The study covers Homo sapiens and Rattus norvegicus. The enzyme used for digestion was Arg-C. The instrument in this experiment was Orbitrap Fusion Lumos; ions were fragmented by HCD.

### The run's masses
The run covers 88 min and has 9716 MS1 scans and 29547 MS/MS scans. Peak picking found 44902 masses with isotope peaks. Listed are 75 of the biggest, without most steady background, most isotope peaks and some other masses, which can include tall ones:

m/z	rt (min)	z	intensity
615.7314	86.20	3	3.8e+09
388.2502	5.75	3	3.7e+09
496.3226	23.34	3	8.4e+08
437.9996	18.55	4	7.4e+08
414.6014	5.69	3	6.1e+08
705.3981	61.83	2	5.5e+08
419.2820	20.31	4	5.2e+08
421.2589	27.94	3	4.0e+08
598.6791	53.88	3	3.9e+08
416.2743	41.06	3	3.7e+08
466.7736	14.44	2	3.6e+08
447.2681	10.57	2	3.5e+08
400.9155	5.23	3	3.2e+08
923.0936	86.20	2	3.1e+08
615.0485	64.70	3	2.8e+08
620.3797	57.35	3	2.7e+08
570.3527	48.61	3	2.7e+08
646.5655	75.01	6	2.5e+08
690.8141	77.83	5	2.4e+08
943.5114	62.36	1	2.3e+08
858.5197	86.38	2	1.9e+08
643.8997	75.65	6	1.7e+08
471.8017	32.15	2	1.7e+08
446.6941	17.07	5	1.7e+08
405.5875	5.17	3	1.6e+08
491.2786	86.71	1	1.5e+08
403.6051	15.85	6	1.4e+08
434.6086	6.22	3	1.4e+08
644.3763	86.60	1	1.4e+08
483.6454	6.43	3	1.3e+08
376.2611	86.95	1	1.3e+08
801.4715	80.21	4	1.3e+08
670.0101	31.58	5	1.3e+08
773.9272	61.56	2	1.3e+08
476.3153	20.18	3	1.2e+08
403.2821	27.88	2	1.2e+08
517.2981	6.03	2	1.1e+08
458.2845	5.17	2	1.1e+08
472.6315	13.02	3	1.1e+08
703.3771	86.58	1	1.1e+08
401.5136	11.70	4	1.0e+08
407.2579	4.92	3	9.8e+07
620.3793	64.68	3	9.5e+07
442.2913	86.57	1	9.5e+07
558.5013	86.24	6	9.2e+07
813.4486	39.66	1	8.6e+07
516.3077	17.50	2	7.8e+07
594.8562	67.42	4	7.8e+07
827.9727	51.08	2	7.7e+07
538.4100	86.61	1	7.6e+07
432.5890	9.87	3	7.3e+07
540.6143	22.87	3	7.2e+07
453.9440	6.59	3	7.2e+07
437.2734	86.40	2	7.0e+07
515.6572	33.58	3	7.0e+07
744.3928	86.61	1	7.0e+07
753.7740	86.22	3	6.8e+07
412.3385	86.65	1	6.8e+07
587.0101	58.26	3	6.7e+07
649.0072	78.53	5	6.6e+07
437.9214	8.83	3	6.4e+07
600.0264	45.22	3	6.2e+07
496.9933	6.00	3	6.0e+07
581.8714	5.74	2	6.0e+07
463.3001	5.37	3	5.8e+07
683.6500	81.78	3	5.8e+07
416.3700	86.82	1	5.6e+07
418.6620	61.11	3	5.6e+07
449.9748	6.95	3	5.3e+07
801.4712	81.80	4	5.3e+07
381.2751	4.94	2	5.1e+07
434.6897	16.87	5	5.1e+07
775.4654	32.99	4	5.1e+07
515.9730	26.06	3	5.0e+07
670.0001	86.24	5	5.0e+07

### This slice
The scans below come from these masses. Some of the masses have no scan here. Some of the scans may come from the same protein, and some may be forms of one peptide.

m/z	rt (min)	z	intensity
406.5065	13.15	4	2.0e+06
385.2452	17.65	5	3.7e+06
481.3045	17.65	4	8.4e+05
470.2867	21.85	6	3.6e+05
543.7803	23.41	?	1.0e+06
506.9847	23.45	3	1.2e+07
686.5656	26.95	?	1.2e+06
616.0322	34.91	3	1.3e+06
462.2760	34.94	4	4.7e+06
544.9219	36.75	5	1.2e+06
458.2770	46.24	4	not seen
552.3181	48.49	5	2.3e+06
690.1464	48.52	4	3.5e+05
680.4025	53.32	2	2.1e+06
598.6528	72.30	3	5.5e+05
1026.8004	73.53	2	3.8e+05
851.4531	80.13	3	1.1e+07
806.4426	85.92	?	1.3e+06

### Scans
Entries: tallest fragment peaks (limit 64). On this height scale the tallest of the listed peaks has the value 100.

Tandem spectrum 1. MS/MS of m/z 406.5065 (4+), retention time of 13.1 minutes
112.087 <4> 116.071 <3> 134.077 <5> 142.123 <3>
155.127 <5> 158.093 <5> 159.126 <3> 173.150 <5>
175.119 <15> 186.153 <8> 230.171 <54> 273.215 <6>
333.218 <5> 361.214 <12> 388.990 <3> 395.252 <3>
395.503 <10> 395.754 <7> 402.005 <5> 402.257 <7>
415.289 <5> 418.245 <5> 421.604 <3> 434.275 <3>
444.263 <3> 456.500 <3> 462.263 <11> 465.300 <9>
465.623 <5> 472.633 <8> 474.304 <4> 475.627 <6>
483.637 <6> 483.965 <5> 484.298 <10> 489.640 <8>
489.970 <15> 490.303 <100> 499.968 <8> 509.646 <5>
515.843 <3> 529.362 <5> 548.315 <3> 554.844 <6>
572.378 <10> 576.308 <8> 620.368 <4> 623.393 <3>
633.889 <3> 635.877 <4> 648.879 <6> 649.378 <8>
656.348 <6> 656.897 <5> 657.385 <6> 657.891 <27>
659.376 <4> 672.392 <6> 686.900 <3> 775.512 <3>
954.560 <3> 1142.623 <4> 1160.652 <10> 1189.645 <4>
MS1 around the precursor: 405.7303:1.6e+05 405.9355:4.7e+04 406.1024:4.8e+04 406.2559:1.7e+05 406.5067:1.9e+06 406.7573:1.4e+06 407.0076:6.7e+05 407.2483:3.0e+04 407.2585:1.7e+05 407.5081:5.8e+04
Leading candidate: (tmt)-MTNTK(tmt)GK(tmt)R
Chance of being right: 45%
Other candidates: none
Matched peaks:
175.119	y1
421.604	y7+++
361.214	b1
462.263	b2
576.308	b3
483.637	b7+++
158.093	y1-NH3
572.378	y3-NH3
515.843	y5-NH3++
623.393	y7-NH3++
333.218	a1
434.275	a2
548.315	a3
402.005	precursor-H2O++++
402.257	precursor-NH3++++
112.087	immonium R-NH3
230.171	tag ion

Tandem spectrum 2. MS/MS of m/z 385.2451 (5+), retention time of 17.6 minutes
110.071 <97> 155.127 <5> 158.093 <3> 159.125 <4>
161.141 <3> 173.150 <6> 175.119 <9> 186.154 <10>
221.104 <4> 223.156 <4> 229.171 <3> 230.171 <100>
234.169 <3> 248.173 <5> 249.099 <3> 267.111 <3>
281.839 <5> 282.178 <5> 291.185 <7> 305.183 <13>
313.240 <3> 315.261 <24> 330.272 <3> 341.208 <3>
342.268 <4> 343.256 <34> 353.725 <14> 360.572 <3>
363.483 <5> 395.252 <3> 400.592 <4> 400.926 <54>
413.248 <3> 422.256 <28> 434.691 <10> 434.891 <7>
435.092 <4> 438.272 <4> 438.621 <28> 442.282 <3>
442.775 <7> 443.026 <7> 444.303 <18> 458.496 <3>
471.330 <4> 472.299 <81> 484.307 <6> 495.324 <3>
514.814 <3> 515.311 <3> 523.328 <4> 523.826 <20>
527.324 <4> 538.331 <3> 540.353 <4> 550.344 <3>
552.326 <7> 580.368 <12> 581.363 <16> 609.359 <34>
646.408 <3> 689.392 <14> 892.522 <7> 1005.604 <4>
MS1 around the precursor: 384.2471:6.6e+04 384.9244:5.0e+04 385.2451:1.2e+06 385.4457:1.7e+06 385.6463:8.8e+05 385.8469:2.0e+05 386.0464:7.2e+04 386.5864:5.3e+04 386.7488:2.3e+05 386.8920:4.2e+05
Leading candidate: (tmt)-IEHIK(tmt)HSK(tmt)SR
Chance of being right: 99%
Other candidates: none
Matched peaks:
175.119	y1
353.725	y4++
422.256	y5++
281.839	y5+++
400.926	y6+++
438.621	y7+++
484.307	y8+++
527.324	y9+++
343.256	b1
472.299	b2
609.359	b3
305.183	b3++
540.353	b5++
360.572	b5+++
158.093	y1-NH3
413.248	y5-H2O++
315.261	a1
444.303	a2
581.363	a3
249.099	internal-EH-H2O
267.111	internal-EH
495.324	internal-K(tmt)H
110.071	immonium H
230.171	tag ion

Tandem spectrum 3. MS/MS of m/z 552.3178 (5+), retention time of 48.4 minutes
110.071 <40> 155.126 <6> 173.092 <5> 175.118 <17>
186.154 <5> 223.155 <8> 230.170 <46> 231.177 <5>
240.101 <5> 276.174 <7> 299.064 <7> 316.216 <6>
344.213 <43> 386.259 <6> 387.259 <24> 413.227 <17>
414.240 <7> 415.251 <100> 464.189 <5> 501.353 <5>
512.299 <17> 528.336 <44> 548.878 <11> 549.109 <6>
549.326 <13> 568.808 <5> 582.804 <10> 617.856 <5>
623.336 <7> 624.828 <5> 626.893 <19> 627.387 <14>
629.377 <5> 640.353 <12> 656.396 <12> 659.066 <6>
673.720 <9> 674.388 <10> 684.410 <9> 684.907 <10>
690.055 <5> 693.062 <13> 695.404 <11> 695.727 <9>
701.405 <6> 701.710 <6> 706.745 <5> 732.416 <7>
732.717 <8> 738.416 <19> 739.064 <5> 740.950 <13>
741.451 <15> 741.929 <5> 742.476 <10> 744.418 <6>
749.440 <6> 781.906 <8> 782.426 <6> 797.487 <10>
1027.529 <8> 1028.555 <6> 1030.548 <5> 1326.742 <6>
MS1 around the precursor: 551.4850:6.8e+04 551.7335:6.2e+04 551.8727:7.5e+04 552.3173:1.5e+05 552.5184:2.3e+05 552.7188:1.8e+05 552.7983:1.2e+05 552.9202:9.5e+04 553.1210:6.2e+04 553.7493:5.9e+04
Leading candidate: (tmt)-NALQQENHIIDGVK(tmt)VQVHTR
Chance of being right: 99%
Other candidates: none
Matched peaks:
175.118	y1
413.227	y3
512.299	y4
640.353	y5
626.893	y9++
684.410	y10++
740.950	y11++
797.487	y12++
701.405	y16+++
344.213	b1
415.251	b2
528.336	b3
656.396	b4
1027.529	b7
582.804	b8++
781.906	b12++
673.720	b14+++
706.745	b15+++
749.440	b16+++
623.336	y5-NH3
732.416	y11-NH3++
316.216	a1
387.259	a2
110.071	immonium H
230.170	tag ion
684.907	y10++ isotope
741.451	y11++ isotope

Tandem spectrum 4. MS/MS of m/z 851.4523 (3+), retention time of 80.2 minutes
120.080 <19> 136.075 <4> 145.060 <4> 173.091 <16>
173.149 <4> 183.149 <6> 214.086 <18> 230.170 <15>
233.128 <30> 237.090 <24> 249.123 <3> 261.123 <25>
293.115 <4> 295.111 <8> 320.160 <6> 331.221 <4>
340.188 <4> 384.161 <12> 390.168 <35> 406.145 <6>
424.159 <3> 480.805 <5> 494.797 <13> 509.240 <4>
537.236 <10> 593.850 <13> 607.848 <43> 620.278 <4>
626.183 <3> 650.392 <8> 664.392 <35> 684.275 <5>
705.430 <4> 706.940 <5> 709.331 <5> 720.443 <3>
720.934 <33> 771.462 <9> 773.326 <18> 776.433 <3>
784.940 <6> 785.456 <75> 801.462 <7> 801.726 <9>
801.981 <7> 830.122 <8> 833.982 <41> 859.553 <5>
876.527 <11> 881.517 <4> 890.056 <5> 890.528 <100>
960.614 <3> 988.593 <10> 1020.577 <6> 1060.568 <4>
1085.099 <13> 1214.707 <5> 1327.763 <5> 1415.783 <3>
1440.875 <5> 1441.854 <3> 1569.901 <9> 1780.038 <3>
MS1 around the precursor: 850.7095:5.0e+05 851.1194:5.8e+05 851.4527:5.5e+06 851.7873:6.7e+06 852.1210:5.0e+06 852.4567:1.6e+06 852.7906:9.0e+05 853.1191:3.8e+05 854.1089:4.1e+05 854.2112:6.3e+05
Leading candidate: (tmt)-TNGK(tmt)EPELLEPIPYEFM(ox)A
Chance of being right: 99%
Other candidates: none
Matched peaks:
237.090	y2
384.161	y3
773.326	y6
331.221	b1
859.553	b4
988.593	b5
494.797	b5++
1214.707	b7
607.848	b7++
1327.763	b8
664.392	b8++
1440.875	b9
720.934	b9++
1569.901	b10
785.456	b10++
833.982	b11++
1780.038	b12
890.528	b12++
1020.577	b14++
1085.099	b15++
881.517	b12-H2O++
830.122	precursor-CH4SO+++
233.128	internal-PY-CO
261.123	internal-PY
293.115	internal-YE
340.188	internal-PEL
390.168	internal-PYE
406.145	internal-EFM(ox)-H2O
424.159	internal-EFM(ox)
537.236	internal-PYEF
684.275	internal-PYEFM(ox)
120.080	immonium F
136.075	immonium Y
230.170	tag ion

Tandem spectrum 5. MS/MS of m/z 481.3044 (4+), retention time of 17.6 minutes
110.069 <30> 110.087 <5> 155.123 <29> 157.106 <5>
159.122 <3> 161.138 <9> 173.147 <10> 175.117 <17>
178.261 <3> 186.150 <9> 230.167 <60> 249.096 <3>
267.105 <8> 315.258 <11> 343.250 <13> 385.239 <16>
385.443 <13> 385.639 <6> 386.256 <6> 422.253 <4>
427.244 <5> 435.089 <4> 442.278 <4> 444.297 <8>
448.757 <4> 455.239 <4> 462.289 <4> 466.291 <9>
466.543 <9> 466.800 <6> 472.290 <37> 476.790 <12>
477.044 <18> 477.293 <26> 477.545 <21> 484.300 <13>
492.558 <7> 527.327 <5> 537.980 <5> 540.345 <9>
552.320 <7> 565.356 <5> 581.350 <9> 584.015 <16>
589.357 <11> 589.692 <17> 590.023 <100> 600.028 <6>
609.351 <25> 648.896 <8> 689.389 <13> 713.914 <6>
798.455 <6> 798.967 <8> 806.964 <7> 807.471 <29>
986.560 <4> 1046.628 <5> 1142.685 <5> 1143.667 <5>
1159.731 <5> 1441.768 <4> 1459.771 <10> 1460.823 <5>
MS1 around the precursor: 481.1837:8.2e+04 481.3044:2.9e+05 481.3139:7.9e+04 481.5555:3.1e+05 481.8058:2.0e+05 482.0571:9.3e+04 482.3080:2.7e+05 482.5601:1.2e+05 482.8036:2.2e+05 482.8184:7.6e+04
The same neutral mass as scan 2, in a different charge state and at about the same time. Shared peaks include scan 2's b1, b2, b3, b5++, y1, y5++ and y8+++.
Leading candidate: (tmt)-IEHIK(tmt)HSK(tmt)SR
Chance of being right: 95%
Other candidates: none
Matched peaks:
175.117	y1
422.253	y5++
484.300	y8+++
343.250	b1
472.290	b2
609.351	b3
540.345	b5++
157.106	y1-H2O
648.896	y7-NH3++
315.258	a1
444.297	a2
581.350	a3
476.790	precursor-H2O++++
477.044	precursor-NH3++++
110.069	immonium H
230.167	tag ion
477.293	precursor-NH3++++ isotope
477.545	precursor-NH3++++ 2nd isotope

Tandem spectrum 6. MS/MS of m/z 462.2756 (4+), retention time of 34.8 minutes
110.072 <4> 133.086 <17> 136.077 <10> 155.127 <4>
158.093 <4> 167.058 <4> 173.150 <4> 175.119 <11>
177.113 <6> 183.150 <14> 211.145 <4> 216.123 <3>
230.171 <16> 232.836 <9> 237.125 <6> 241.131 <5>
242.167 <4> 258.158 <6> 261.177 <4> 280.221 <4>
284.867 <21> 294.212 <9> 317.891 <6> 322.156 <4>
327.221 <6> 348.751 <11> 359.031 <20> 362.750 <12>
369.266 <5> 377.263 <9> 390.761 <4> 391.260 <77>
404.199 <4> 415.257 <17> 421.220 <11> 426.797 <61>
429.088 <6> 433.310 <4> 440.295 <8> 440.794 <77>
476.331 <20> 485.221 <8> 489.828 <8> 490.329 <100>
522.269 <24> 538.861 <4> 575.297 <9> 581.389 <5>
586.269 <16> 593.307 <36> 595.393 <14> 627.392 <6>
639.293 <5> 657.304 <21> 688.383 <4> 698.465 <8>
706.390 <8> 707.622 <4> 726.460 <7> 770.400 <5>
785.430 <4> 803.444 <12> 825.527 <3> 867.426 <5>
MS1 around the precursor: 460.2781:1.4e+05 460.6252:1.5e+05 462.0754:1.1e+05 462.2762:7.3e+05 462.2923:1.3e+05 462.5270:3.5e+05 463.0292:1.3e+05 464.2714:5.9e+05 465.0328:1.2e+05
Leading candidate: (tmt)-K(tmt)HGVVPLATYM(ox)R
Chance of being right: 99%
Other candidates: none
Matched peaks:
175.119	y1
322.156	y2
485.221	y3
586.269	y4
657.304	y5
770.400	y6
362.750	b2++
242.167	b2+++
391.260	b3++
261.177	b3+++
440.794	b4++
490.329	b5++
327.221	b5+++
538.861	b6++
595.393	b7++
158.093	y1-NH3
258.158	y2-CH4SO
421.220	y3-CH4SO
522.269	y4-CH4SO
593.307	y5-CH4SO
639.293	y5-H2O
706.390	y6-CH4SO
803.444	y7-CH4SO
183.150	internal-PL-CO
211.145	internal-PL
110.072	immonium H
136.077	immonium Y
230.171	tag ion

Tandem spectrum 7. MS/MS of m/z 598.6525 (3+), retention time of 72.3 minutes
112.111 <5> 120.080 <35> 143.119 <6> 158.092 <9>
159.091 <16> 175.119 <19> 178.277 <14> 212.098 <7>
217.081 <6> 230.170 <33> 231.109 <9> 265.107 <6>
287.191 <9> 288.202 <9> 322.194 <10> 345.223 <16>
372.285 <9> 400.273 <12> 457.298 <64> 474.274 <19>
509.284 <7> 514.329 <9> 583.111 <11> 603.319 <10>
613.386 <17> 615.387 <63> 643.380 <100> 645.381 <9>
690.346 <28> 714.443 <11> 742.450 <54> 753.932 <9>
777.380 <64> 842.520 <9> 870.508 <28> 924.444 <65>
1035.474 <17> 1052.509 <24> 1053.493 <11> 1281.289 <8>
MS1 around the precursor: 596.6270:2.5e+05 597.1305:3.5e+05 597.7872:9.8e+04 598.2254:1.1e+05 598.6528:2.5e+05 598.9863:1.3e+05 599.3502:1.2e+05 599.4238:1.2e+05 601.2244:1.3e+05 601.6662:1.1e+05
Leading candidate: (tmt)-GLGWVQFSSEEGLR
Chance of being right: 99%
Other candidates: none
Matched peaks:
175.119	y1
288.202	y2
345.223	y3
474.274	y4
603.319	y5
690.346	y6
777.380	y7
924.444	y8
1052.509	y9
287.191	b1
400.273	b2
457.298	b3
643.380	b4
742.450	b5
870.508	b6
158.092	y1-NH3
1035.474	y9-NH3
372.285	a2
615.387	a4
120.080	immonium F
159.091	immonium W
230.170	tag ion

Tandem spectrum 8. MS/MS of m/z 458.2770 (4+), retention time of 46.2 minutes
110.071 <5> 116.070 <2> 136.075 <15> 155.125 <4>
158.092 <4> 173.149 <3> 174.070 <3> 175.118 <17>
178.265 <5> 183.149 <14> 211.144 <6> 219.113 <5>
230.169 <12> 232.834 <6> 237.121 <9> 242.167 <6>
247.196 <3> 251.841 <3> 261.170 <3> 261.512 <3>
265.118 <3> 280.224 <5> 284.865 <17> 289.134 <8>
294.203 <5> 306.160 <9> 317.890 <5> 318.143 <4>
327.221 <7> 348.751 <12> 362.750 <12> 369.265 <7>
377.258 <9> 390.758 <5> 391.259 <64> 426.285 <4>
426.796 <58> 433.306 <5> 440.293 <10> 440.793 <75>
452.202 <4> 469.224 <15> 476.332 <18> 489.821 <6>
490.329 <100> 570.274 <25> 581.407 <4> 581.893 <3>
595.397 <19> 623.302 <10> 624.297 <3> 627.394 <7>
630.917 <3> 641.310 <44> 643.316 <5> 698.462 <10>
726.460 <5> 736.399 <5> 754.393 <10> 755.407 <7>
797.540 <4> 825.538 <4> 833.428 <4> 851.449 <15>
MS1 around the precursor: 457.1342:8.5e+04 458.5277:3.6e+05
Relative to scan 6, this peptide measures about 15.99 Da lighter. The peaks in common include that scan's b2++, b2+++, b3++, b4++, b5++, b5+++, b7++ and y1. Moved by the same mass: scan 6's y2 to 306.160, y3 to 469.224, y4 to 570.274, y5 to 641.310, y6 to 754.393.
Leading candidate: (tmt)-K(tmt)HGVVPLATYMR
Chance of being right: 99%
Other candidates: none
Matched peaks:
175.118	y1
306.160	y2
469.224	y3
570.274	y4
641.310	y5
754.393	y6
851.449	y7
362.750	b2++
242.167	b2+++
391.259	b3++
440.793	b4++
490.329	b5++
327.221	b5+++
595.397	b7++
630.917	b8++
158.092	y1-NH3
289.134	y2-NH3
452.202	y3-NH3
623.302	y5-H2O
833.428	y7-H2O
183.149	internal-PL-CO
211.144	internal-PL
265.118	internal-TY
110.071	immonium H
136.075	immonium Y
230.169	tag ion

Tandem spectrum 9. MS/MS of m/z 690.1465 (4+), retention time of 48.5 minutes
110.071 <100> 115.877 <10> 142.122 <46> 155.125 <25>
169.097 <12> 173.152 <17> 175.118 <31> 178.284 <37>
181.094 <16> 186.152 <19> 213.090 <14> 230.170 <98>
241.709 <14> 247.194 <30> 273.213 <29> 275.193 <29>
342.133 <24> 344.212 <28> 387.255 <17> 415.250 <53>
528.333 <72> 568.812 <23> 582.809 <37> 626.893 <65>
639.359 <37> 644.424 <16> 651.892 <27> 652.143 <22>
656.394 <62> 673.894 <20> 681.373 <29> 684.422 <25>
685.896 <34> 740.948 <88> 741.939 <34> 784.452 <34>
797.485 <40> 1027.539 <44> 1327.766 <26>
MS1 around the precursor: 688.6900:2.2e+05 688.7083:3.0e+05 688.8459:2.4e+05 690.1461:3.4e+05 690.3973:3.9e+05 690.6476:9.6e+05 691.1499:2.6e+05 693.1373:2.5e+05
The same neutral mass as scan 3, in a different charge state and at about the same time. Recurring here: scan 3's b3, b4, b7, b8++, y1, y9++, y11++ and y12++.
Leading candidate: (tmt)-NALQQENHIIDGVK(tmt)VQVHTR
Chance of being right: 99%
Other candidates: none
Matched peaks:
175.118	y1
626.893	y9++
740.948	y11++
797.485	y12++
344.212	b1
415.250	b2
528.333	b3
656.394	b4
784.452	b5
1027.539	b7
582.809	b8++
639.359	b4-NH3
387.255	a2
685.896	precursor-NH3++++
110.071	immonium H
230.170	tag ion

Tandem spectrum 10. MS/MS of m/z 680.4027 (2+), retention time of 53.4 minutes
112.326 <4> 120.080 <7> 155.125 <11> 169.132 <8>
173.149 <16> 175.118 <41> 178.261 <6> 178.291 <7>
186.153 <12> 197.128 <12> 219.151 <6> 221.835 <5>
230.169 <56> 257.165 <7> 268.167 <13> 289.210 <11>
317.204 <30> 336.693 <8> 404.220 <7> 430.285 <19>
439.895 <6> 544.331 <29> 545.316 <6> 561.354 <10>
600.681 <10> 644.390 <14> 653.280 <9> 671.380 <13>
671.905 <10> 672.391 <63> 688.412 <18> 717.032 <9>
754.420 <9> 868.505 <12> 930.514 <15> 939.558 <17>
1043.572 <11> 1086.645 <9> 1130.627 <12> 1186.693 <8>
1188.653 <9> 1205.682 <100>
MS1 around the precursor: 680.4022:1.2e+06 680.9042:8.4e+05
Leading candidate: (tmt)-SINQPVAFVR
Chance of being right: 99%
Other candidates: none
Matched peaks:
175.118	y1
688.412	y6
930.514	y8
317.204	b1
430.285	b2
544.331	b3
672.391	b4
868.505	b6
939.558	b7
257.165	y2-NH3
671.380	y6-NH3
289.210	a1
644.390	a4
169.132	internal-PV-CO
197.128	internal-PV
268.167	internal-PVA
120.080	immonium F
230.169	tag ion

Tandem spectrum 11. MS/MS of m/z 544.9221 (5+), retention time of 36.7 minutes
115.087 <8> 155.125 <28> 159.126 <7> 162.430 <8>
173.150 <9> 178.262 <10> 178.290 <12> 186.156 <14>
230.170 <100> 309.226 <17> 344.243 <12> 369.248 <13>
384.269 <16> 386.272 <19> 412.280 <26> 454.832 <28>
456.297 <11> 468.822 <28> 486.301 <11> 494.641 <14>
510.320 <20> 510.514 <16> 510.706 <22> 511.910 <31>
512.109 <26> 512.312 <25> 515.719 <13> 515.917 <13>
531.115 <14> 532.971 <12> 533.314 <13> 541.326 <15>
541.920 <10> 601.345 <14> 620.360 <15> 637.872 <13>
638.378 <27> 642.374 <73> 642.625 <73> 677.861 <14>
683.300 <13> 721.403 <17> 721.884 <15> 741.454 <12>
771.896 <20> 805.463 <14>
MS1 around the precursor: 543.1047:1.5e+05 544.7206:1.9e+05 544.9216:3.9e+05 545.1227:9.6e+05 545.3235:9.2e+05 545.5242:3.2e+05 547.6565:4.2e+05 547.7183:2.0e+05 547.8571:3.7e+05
Leading candidate: (tmt)-RPK(tmt)LPQTSDDEK(tmt)K(tmt)DF
Chance of being right: 90%
Other candidates: none
Matched peaks:
638.378	y3
620.360	y6++
677.861	y7++
721.403	y8++
771.896	y9++
386.272	b1
456.297	b8+++
741.454	b9++
494.641	b9+++
532.971	b10+++
412.280	b3-NH3++
468.822	b4-NH3++
541.326	precursor-H2O^5

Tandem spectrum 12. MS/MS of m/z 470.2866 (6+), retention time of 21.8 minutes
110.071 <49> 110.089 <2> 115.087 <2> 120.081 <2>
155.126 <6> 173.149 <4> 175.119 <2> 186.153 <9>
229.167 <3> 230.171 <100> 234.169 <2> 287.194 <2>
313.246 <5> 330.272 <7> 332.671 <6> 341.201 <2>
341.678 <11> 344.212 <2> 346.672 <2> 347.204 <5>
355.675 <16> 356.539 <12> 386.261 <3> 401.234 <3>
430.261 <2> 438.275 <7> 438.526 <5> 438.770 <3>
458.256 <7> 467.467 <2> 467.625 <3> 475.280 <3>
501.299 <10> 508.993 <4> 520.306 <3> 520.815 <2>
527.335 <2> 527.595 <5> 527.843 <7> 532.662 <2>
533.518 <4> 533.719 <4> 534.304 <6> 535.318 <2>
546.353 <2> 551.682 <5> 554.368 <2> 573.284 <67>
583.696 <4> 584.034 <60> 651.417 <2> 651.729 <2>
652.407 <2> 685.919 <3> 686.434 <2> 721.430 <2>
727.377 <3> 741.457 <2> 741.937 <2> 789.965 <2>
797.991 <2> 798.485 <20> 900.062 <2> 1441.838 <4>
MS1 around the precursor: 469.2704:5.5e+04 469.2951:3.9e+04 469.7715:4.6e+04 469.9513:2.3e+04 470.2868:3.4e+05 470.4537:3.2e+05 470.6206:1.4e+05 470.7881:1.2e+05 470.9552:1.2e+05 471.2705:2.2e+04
Leading candidate: (tmt)-GGGGDHK(tmt)PQGK(tmt)K(tmt)TK(tmt)FE
Chance of being right: 99%
Other candidates: none
Matched peaks:
508.993	y7+++
551.682	y8+++
584.034	y9+++
287.194	b1
344.212	b2
401.234	b3
458.256	b4
573.284	b5
355.675	b6++
534.304	b7++
356.539	b7+++
346.672	b6-H2O++
430.261	a4
110.071	immonium H
120.081	immonium F
230.171	tag ion

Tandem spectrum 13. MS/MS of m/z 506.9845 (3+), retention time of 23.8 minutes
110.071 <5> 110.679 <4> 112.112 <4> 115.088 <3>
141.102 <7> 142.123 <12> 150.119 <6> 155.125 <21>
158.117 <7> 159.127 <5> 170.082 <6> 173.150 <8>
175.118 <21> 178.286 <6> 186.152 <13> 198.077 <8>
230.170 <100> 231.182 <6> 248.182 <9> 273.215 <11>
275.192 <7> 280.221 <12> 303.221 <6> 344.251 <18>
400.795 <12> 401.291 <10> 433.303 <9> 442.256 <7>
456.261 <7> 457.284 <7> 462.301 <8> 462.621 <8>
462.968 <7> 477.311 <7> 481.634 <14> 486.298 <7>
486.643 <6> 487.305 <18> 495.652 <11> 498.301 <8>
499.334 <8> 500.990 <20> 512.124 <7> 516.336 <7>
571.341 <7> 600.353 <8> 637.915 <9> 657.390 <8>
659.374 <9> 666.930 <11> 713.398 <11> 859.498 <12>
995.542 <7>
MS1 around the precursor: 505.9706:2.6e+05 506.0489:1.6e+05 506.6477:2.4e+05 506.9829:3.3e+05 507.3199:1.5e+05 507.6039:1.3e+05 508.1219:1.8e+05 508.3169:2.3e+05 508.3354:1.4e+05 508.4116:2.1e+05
Leading candidate: unassigned

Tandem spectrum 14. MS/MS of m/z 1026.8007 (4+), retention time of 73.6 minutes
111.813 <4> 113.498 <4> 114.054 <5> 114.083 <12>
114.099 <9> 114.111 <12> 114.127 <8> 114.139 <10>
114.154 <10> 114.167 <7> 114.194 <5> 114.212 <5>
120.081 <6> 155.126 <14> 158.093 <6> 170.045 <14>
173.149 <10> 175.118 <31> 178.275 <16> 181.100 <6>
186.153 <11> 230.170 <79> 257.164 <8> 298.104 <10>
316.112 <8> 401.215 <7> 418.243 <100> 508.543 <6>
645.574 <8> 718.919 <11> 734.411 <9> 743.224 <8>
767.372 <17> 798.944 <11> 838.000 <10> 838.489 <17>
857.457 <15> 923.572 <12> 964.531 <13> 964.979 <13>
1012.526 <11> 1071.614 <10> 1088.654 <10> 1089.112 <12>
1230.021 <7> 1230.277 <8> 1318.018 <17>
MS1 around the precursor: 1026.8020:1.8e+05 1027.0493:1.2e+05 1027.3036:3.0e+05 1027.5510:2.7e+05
Leading candidate: (tmt)-SQPSK(succ)TLFVK(tmt)GLSEDTTEETLK(tmt)ESFDGSVR via the M+1 peak
Chance of being right: 40%
Other candidates: none
Matched peaks:
175.118	y1
418.243	y4
767.372	y7
734.411	y11++
857.457	b5
838.000	b10++
158.093	y1-NH3
257.164	y2-NH3
401.215	y4-NH3
120.081	immonium F
230.170	tag ion

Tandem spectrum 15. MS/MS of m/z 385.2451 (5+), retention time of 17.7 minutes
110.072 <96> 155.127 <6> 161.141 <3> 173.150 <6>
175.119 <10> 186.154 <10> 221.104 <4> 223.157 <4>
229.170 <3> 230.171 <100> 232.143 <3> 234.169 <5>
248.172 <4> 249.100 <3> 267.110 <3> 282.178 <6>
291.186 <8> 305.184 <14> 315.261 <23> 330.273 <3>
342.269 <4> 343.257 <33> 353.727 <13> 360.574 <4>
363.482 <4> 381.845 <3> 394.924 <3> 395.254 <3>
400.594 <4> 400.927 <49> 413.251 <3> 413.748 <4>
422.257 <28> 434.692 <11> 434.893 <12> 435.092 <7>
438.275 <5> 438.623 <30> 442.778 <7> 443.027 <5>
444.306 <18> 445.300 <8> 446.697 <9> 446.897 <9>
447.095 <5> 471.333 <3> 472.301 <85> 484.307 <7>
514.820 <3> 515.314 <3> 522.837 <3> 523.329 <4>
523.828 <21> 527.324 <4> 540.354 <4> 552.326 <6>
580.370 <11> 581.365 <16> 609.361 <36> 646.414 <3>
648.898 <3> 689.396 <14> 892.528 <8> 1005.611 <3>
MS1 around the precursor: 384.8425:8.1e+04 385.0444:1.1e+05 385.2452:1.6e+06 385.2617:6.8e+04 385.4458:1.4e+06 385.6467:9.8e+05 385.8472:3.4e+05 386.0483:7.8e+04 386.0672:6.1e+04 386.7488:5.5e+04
Same precursor as scan 2 and at about the same time. Recurring here: that scan's b5+++, y1, y4++, y5++, y6+++, y7+++, y8+++ and y9+++.
Leading candidate: (tmt)-IEHIK(tmt)HSK(tmt)SR
Chance of being right: 99%
Other candidates: none
Matched peaks:
175.119	y1
353.727	y4++
422.257	y5++
400.927	y6+++
438.623	y7+++
484.307	y8+++
527.324	y9+++
343.257	b1
472.301	b2
609.361	b3
305.184	b3++
540.354	b5++
360.574	b5+++
413.251	y5-H2O++
413.748	y5-NH3++
315.261	a1
444.306	a2
581.365	a3
381.845	precursor-NH3^5
249.100	internal-EH-H2O
267.110	internal-EH
445.300	internal-SK(tmt)
110.072	immonium H
230.171	tag ion

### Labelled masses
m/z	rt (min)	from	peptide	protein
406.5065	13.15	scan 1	(tmt)-MTNTK(tmt)GK(tmt)R (only a guess)	RPL21, if the peptide is right
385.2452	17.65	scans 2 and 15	(tmt)-IEHIK(tmt)HSK(tmt)SR	RPL21
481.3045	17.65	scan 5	(tmt)-IEHIK(tmt)HSK(tmt)SR	RPL21
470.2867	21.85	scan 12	(tmt)-GGGGDHK(tmt)PQGK(tmt)K(tmt)TK(tmt)FE	NCL
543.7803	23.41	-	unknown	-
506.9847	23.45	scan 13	unknown	-
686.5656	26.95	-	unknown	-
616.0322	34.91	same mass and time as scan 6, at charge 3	(tmt)-K(tmt)HGVVPLATYM(ox)R	RPL21
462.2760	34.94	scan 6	(tmt)-K(tmt)HGVVPLATYM(ox)R	RPL21
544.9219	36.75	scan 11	(tmt)-RPK(tmt)LPQTSDDEK(tmt)K(tmt)DF	SLIRP
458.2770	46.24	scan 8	(tmt)-K(tmt)HGVVPLATYMR	RPL21
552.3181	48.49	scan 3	(tmt)-NALQQENHIIDGVK(tmt)VQVHTR	SLIRP
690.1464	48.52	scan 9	(tmt)-NALQQENHIIDGVK(tmt)VQVHTR	SLIRP
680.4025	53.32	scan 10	(tmt)-SINQPVAFVR	SLIRP
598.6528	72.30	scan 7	(tmt)-GLGWVQFSSEEGLR	SLIRP
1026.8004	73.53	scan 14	(tmt)-SQPSK(succ)TLFVK(tmt)GLSEDTTEETLK(tmt)ESFDGSVR via the M+1 peak (only a guess)	NCL, if the peptide is right
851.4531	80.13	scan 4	(tmt)-TNGK(tmt)EPELLEPIPYEFM(ox)A	RPL21
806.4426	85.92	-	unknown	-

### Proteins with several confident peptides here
- Scans 2, 4, 5, 6, 8 and 15: 3 peptides of Large ribosomal subunit protein eL21 (RPL21, P46778, Homo sapiens). These scans cover residues 21-32, 93-102 and 143-160 of its 160 residues. Scan 1 may belong here too.
- Scans 3, 7, 9, 10 and 11: 4 peptides of SRA stem-loop-interacting RNA-binding protein, mitochondrial (SLIRP, Q9GZT3, Homo sapiens). These scans cover residues 15-24 and 61-109 of its 109 residues.